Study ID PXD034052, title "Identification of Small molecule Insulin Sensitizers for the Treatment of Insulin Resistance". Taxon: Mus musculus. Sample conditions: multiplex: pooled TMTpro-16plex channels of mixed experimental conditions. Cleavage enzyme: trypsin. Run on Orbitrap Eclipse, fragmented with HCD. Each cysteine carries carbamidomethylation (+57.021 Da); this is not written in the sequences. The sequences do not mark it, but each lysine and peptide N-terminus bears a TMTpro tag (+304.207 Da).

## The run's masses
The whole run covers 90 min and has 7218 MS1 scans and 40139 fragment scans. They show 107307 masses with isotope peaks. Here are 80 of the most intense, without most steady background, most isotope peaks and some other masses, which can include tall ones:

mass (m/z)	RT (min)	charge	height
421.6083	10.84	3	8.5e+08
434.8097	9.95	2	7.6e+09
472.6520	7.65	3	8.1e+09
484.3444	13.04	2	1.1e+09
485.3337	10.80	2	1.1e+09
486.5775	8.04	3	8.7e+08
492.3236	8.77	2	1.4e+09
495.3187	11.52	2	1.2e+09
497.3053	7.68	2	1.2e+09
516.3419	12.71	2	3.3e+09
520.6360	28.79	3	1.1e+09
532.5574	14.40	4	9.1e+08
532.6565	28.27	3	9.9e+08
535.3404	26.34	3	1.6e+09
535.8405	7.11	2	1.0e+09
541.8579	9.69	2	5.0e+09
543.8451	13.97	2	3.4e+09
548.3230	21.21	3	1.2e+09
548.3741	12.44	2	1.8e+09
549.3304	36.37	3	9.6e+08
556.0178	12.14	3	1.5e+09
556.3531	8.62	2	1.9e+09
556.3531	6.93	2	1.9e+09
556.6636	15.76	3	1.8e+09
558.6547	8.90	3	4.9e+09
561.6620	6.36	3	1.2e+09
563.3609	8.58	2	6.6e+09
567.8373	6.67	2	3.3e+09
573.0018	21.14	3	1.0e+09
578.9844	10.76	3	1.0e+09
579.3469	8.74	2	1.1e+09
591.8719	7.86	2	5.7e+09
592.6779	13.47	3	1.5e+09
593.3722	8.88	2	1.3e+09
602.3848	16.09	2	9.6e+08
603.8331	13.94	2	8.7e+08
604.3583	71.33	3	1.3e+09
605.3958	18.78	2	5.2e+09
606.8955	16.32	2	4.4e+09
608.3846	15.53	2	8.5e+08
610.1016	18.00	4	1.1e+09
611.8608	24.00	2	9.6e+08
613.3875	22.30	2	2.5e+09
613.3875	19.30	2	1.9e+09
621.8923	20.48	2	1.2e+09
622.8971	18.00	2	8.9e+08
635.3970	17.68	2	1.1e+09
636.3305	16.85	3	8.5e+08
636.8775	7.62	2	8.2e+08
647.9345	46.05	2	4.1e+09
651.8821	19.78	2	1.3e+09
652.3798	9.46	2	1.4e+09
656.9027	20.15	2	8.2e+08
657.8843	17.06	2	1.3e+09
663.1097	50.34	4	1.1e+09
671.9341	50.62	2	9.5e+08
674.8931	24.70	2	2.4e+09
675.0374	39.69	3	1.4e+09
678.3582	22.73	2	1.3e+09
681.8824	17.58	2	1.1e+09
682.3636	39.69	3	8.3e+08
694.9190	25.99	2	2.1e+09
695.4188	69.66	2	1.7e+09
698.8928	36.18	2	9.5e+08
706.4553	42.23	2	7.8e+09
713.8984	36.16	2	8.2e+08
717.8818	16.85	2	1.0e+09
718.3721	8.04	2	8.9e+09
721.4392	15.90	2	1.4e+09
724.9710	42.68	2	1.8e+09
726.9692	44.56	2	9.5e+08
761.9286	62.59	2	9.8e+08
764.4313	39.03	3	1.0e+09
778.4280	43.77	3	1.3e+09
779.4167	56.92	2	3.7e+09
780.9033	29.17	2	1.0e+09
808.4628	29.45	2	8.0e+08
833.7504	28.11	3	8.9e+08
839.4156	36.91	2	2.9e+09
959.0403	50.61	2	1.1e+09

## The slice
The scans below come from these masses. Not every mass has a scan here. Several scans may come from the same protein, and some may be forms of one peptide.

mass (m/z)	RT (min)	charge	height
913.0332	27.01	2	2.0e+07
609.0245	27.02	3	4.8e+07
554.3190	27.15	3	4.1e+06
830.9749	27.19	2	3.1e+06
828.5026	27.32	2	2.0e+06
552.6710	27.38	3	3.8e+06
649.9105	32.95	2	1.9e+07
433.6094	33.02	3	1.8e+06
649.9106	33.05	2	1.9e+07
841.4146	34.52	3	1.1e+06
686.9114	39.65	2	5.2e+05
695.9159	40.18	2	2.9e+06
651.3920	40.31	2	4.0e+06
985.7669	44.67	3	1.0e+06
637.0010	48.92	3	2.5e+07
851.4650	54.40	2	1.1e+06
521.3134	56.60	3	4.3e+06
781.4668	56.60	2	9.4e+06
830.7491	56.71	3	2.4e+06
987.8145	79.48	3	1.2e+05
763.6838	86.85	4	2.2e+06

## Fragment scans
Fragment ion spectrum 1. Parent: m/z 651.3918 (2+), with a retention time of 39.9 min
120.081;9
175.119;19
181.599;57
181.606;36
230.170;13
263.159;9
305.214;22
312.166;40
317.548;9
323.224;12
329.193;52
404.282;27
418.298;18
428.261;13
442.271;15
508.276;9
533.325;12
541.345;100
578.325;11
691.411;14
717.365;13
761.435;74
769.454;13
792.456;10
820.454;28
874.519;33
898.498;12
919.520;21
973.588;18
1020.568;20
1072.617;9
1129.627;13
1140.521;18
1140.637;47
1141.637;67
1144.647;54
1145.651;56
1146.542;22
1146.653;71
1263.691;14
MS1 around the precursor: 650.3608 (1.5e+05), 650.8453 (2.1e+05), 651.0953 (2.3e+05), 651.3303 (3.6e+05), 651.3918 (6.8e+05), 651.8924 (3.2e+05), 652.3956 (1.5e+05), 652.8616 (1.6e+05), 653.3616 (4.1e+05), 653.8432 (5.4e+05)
Assignment: VELDLVPGR (confident)
Marked peaks:
175.119,y1
305.214,whole tag
312.166,y3-NH3
329.193,y3
404.282,b1
428.261,y4
533.325,b2
541.345,y5
761.435,b4
769.454,y7
874.519,b5
898.498,y8
973.588,b6

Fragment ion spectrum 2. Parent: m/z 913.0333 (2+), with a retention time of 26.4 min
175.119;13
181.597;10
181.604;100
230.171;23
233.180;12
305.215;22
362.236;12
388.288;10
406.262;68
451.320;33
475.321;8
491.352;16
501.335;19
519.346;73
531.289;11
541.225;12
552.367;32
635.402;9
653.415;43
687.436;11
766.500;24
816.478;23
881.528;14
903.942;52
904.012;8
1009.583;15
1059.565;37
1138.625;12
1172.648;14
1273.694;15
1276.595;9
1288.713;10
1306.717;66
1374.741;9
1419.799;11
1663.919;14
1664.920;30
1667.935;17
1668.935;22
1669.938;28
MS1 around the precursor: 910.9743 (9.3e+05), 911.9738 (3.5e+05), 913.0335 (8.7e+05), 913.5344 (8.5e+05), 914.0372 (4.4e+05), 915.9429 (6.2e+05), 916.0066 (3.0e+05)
Assignment: TLPAEQDLTTK (confident)
Marked peaks:
305.215,whole tag
406.262,b1
451.320,y1
491.352,a2
501.335,b2-H2O
519.346,b2
541.225,int. PAEQD
552.367,y2
635.402,y3-H2O
653.415,y3
687.436,b4
766.500,y4
816.478,b5
881.528,y5
1009.583,y6
1059.565,b7
1138.625,y7
1172.648,b8
1273.694,b9
1288.713,y9-H2O
1306.717,y9
1374.741,b10
1419.799,y10

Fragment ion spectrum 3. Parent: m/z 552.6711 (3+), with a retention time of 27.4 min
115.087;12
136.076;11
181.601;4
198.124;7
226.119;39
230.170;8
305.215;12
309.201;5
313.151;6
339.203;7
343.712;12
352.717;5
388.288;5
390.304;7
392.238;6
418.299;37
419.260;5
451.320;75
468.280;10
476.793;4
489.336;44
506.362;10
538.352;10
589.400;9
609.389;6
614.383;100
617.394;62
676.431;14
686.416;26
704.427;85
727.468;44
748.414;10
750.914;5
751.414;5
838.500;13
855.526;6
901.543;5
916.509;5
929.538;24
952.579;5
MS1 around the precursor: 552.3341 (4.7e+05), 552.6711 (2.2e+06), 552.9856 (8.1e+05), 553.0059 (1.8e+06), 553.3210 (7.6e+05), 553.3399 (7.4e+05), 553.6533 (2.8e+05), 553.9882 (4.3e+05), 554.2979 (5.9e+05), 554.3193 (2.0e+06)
Assignment: LAQSPQLYK (confident)
Marked peaks:
136.076,imm(Y)
198.124,int. PQ-CO
226.119,int. PQ
305.215,whole tag
313.151,int. QSP
339.203,int. PQL
390.304,a1
418.299,b1
451.320,y1
468.280,y5-NH3^2+
476.793,y5^2+
489.336,b2
589.400,a3
614.383,y2
617.394,b3
676.431,a4
686.416,b4-H2O
704.427,b4
727.468,y3
838.500,y4-NH3
855.526,y4
901.543,a6
929.538,b6
952.579,y5

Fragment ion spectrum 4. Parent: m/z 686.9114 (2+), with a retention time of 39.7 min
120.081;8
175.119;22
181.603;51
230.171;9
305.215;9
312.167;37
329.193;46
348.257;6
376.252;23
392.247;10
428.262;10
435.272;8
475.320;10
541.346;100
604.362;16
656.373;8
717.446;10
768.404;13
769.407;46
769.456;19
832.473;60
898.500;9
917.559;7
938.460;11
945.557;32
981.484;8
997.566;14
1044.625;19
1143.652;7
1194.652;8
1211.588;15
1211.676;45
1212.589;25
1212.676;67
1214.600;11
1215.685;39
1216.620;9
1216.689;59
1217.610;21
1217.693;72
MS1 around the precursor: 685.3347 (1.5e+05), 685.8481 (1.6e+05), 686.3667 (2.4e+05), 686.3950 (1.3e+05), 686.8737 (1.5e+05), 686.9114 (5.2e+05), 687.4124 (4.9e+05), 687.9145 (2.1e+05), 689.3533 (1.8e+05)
Against scan 1, this peptide measures about 71.04 Da heavier. The peaks in common include that scan's y1, y3, y4, y5, y7 and y8. Moved by the same mass: scan 1's b1 to 475.320 (b2 here), b2 to 604.362 (b3 here), b4 to 832.473 (b5 here), b5 to 945.557 (b6 here), b6 to 1044.625 (b7 here).
Assignment: AVELDLVPGR (confident)
Marked peaks:
175.119,y1
305.215,whole tag
312.167,y3-NH3
329.193,y3
348.257,a1
376.252,b1
428.262,y4
475.320,b2
541.346,y5
604.362,b3
656.373,y6
717.446,b4
769.456,y7
832.473,b5
898.500,y8
917.559,a6
945.557,b6
997.566,y9
1044.625,b7

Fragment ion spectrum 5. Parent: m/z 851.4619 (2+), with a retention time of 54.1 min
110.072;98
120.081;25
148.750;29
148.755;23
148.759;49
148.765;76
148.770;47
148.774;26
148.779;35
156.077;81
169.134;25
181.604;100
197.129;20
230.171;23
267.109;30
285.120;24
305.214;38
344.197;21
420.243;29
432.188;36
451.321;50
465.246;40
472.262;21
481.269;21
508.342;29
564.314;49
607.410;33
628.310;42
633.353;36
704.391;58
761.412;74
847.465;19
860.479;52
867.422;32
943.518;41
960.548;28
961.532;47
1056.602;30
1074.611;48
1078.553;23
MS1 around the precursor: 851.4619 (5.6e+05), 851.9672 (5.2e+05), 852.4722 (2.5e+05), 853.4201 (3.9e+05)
Assignment: DNVAGVTLPVFEH (confident)
Marked peaks:
110.072,imm(H)
120.081,imm(F)
156.077,y1
169.134,int. PV-CO
197.129,int. PV
267.109,y2-H2O
285.120,y2
305.214,whole tag
344.197,int. PVF
420.243,b1
432.188,y3
628.310,y5
633.353,b3
704.391,b4
761.412,b5
860.479,b6
943.518,b7-H2O
961.532,b7
1056.602,b8-H2O
1074.611,b8

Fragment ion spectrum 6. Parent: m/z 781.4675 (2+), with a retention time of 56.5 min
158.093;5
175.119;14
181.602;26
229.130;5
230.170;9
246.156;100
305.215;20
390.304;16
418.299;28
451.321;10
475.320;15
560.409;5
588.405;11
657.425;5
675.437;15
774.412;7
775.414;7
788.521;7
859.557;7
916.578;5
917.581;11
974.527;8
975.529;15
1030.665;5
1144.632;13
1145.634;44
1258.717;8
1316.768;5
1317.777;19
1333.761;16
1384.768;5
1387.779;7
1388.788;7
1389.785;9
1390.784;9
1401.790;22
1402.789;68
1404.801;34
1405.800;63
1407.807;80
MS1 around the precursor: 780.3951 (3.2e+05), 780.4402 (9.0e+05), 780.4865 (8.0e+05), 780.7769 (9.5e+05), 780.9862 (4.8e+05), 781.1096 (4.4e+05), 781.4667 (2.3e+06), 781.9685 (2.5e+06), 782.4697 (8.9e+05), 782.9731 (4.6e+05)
Assignment: IGISIAGLTADAR (confident)
Marked peaks:
158.093,y1-NH3
175.119,y1
229.130,y2-NH3
246.156,y2
305.215,whole tag
390.304,a1
418.299,b1
475.320,b2
560.409,a3
588.405,b3
657.425,b4-H2O
675.437,b4
774.412,y8
788.521,b5
859.557,b6
916.578,b7
974.527,y10
1144.632,y12
1316.768,b11

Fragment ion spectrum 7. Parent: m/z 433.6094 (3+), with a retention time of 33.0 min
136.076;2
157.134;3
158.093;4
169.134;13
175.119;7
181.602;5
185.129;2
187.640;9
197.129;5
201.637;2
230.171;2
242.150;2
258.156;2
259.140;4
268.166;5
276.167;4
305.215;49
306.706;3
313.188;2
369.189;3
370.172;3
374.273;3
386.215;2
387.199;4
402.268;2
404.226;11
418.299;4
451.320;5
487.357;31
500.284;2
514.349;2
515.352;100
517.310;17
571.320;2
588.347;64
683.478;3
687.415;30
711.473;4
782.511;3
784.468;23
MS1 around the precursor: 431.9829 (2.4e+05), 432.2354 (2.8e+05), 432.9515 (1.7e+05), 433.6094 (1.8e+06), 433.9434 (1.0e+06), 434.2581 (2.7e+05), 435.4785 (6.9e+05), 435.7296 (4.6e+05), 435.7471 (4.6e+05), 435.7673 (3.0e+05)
Assignment: PLPVALQTR (confident)
Marked peaks:
157.134,int. AL-CO
158.093,y1-NH3
169.134,int. PV-CO
175.119,y1
185.129,int. AL
197.129,int. PV
242.150,int. LQ
258.156,y2-H2O
259.140,y2-NH3
268.166,int. PVA
276.167,y2
305.215,whole tag
313.188,int. ALQ
374.273,a1
386.215,y3-H2O
387.199,y3-NH3
402.268,b1
404.226,y3
487.357,a2
500.284,y4-NH3
515.352,b2
517.310,y4
571.320,y5-NH3
588.347,y5
683.478,a4
687.415,y6
711.473,b4
782.511,b5
784.468,y7

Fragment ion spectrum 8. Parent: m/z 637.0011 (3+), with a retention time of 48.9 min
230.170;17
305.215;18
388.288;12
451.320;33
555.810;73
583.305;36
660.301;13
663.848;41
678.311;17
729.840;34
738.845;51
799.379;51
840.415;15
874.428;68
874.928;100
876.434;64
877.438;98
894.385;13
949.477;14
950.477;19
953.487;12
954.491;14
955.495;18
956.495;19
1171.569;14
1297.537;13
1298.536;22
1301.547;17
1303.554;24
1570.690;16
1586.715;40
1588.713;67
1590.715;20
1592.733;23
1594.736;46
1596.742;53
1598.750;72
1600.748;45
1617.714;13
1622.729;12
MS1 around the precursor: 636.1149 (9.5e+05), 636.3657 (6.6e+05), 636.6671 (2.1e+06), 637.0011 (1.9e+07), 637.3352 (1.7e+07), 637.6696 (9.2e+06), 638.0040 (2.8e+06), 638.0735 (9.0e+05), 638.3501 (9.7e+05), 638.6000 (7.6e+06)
Assignment: not identified

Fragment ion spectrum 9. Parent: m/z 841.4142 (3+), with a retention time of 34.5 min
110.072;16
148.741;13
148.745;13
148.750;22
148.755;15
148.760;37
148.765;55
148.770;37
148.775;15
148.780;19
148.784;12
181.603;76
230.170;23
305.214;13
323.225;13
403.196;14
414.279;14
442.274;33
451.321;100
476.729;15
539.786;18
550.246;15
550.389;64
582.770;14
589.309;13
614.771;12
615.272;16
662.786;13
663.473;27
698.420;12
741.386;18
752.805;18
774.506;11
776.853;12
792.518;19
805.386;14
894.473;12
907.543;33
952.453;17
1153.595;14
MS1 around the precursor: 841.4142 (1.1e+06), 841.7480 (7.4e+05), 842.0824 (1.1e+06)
Assignment: HM(ox)SEFM(ox)ECNLDELVK (confident)
Marked peaks:
110.072,imm(H)
305.214,whole tag
403.196,b4^2+
414.279,a1
442.274,b1
451.321,y1
476.729,b5^2+
550.246,b6^2+
550.389,y2
589.309,b2
614.771,b7^2+
615.272,b7^2+ 13C
663.473,y3
741.386,b4-CH4SO
774.506,y4-H2O
792.518,y4
805.386,b4
907.543,y5
952.453,b5

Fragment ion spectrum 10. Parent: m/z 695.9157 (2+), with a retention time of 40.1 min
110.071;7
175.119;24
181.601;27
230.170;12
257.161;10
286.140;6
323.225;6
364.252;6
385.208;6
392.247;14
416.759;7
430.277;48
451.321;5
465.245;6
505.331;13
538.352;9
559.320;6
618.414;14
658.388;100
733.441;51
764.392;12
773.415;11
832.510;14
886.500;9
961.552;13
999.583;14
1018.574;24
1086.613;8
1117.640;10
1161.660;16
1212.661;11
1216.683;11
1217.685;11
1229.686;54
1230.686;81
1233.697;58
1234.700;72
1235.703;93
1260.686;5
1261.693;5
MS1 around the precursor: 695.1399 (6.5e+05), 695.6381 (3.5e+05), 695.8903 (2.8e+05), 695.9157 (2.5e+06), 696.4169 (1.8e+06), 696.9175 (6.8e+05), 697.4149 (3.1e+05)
Assignment: SIIDVEGVVR (confident)
Marked peaks:
175.119,y1
257.161,y2-NH3
286.140,int. VEG
364.252,a1
385.208,int. VEGV
392.247,b1
430.277,y4
505.331,b2
559.320,y5
618.414,b3
658.388,y6
733.441,b4
773.415,y7
832.510,b5
886.500,y8
961.552,b6
999.583,y9
1018.574,b7
1117.640,b8

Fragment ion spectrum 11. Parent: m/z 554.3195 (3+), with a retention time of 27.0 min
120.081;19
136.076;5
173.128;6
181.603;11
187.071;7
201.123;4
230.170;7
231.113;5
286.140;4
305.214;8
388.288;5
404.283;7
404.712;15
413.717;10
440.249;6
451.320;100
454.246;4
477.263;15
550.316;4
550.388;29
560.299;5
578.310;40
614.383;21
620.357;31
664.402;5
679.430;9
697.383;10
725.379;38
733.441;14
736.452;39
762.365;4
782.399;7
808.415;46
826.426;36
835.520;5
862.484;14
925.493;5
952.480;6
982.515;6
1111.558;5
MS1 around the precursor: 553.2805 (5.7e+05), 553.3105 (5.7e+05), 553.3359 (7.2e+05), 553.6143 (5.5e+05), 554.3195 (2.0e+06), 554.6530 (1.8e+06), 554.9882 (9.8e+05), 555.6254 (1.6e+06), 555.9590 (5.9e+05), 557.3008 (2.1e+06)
Assignment: GDTFTVGEVK (confident)
Marked peaks:
120.081,imm(F)
173.128,int. TV-CO
187.071,int. GE
201.123,int. TV
286.140,int. VGE
305.214,whole tag
451.320,y1
477.263,b2
550.316,a3
550.388,y2
560.299,b3-H2O
578.310,b3
679.430,y3
697.383,a4
725.379,b4
736.452,y4
808.415,b5-H2O
826.426,b5
835.520,y5
925.493,b6
982.515,b7
1111.558,b8

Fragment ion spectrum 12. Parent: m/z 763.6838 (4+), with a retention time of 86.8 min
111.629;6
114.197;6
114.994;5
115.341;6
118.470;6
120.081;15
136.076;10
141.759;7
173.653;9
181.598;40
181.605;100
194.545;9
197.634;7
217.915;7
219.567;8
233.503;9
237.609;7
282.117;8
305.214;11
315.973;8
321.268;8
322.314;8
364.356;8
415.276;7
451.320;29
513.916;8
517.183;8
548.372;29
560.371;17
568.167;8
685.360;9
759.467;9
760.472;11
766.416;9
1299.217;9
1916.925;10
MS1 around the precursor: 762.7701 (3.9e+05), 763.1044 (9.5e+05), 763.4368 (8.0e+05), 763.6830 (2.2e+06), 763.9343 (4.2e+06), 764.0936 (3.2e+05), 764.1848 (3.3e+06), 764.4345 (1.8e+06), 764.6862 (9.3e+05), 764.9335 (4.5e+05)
Assignment: no peptide assigned

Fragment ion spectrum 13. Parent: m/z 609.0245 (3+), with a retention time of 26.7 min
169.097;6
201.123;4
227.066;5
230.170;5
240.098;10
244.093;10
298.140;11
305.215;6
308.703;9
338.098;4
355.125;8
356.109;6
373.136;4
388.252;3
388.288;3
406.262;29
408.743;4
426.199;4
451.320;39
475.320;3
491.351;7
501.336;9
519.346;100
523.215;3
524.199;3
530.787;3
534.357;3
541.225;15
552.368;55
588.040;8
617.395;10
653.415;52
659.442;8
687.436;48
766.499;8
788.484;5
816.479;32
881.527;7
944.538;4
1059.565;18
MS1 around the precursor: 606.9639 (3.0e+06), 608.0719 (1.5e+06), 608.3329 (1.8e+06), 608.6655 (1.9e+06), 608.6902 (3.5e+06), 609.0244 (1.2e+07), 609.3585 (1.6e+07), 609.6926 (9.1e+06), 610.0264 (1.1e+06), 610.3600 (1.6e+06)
Same neutral mass as scan 2, in a different charge state and at about the same time. Recurring here: scan 2's b4, b5, b7, y1, y2, y3, y4 and y5.
Assignment: TLPAEQDLTTK (confident)
Marked peaks:
169.097,int. PA
244.093,int. QD
298.140,int. PAE
305.215,whole tag
355.125,int. EQD-H2O
373.136,int. EQD
406.262,b1
426.199,int. PAEQ
451.320,y1
491.351,a2
501.336,b2-H2O
519.346,b2
534.357,y2-H2O
541.225,int. PAEQD
552.368,y2
653.415,y3
659.442,a4
687.436,b4
766.499,y4
788.484,a5
816.479,b5
881.527,y5
944.538,b6
1059.565,b7

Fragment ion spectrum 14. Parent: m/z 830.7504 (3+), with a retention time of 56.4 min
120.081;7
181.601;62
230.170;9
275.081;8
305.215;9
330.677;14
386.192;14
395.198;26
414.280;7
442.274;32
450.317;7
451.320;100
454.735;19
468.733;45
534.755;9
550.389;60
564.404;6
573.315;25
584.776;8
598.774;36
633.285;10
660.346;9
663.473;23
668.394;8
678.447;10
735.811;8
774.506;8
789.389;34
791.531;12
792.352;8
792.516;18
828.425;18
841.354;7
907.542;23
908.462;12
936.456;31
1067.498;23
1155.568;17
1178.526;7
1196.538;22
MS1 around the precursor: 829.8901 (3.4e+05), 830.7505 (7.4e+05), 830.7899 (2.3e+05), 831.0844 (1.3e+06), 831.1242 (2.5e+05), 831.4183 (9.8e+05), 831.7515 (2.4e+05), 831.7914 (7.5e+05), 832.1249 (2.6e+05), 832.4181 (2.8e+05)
Against scan 9, the neutral mass is about 31.99 Da lighter. Recurring here: scan 9's b1, y1, y2, y3, y4 and y5. Shifted by that mass, divided by the ion's charge: that scan's b7^2+ to 598.774.
Assignment: HMSEFMECNLDELVK (confident)
Marked peaks:
120.081,imm(F)
275.081,int. CN
305.215,whole tag
330.677,b3^2+
386.192,b4-H2O^2+
395.198,b4^2+
414.280,a1
442.274,b1
451.320,y1
468.733,b5^2+
550.389,y2
573.315,b2
598.774,b7^2+
660.346,b3
663.473,y3
735.811,b9^2+
774.506,y4-H2O
789.389,b4
792.352,b10^2+
792.516,y4
841.354,b11-NH3^2+
907.542,y5
908.462,a5
936.456,b5
1067.498,b6
1178.526,b7-H2O
1196.538,b7

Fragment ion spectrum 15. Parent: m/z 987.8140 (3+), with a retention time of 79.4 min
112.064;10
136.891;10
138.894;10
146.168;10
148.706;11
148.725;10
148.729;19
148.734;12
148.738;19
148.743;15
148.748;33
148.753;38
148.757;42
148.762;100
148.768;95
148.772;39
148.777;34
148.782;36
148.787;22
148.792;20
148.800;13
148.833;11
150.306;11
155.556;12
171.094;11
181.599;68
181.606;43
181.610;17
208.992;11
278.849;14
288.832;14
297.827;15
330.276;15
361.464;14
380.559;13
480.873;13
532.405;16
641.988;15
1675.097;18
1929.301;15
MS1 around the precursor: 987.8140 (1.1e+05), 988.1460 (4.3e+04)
Assignment: unknown

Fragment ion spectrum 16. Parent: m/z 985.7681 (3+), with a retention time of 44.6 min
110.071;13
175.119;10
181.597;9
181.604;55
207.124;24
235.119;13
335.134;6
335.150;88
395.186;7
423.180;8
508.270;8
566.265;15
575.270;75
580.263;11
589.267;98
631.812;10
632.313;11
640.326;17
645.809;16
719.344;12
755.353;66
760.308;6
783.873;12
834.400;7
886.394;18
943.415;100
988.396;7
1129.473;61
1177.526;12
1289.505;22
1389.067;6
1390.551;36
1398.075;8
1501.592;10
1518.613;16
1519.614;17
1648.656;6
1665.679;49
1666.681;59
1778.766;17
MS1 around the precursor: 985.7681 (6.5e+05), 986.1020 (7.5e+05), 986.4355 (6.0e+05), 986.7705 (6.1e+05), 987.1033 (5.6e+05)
Assignment: GYDDMGPHIFQTCPSANYFDCR (confident)
Marked peaks:
110.071,imm(H)
175.119,y1
207.124,int. PH-CO
235.119,int. PH
335.150,y2
423.180,int. MGPH
580.263,b8-H2O^2+
589.267,b8^2+
640.326,b3
645.809,b9^2+
719.344,b10^2+
755.353,b4
760.308,y5
886.394,b5
943.415,b6
1129.473,y9
1177.526,b8
1289.505,y10
1390.551,y11
1501.592,y12-NH3
1518.613,y12
1519.614,y12 13C
1648.656,y13-NH3
1665.679,y13
1666.681,y13 13C
1778.766,y14

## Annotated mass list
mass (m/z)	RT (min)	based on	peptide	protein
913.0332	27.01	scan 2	TLPAEQDLTTK	Psma1
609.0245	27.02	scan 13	TLPAEQDLTTK	Psma1
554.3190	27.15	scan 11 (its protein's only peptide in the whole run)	GDTFTVGEVK	Top3b (rests on one peptide)
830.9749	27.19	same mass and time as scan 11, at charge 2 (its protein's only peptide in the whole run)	GDTFTVGEVK	Top3b (rests on one peptide)
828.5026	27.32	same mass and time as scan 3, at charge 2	LAQSPQLYK	Dars1
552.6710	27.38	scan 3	LAQSPQLYK	Dars1
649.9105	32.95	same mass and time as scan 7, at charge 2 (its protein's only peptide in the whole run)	PLPVALQTR	Pqbp1 (rests on one peptide)
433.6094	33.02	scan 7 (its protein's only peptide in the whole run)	PLPVALQTR	Pqbp1 (rests on one peptide)
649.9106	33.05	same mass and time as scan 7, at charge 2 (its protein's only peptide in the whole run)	PLPVALQTR	Pqbp1 (rests on one peptide)
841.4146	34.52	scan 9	HM(ox)SEFM(ox)ECNLDELVK	Psma1
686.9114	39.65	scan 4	AVELDLVPGR	Gtf2b
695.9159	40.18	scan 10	SIIDVEGVVR	Dars1
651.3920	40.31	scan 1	VELDLVPGR	Gtf2b
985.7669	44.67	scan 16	GYDDMGPHIFQTCPSANYFDCR	Psma1
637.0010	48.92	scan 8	unassigned	-
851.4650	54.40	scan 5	DNVAGVTLPVFEH	Atp6v1d
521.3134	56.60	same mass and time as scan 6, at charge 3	IGISIAGLTADAR	Psma1
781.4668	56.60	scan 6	IGISIAGLTADAR	Psma1
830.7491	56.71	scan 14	HMSEFMECNLDELVK	Psma1
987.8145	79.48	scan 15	unassigned	-
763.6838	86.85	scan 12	unassigned	-

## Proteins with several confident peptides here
- Scans 1 and 4: 2 peptides of Transcription initiation factor IIB (Gtf2b, P62915). These scans cover residues 239-248 of its 316 residues.
- Scans 2, 6, 9, 13, 14 and 16: 4 peptides of Proteasome subunit alpha type-1 (Psma1, Q9R1P4). These scans cover residues 70-82, 136-157, 175-189 and 198-208 of its 263 residues.
- Scans 3 and 10: 2 peptides of Aspartate--tRNA ligase, cytoplasmic (Dars1, Q922B2). These scans cover residues 112-121 and 246-254 of its 501 residues.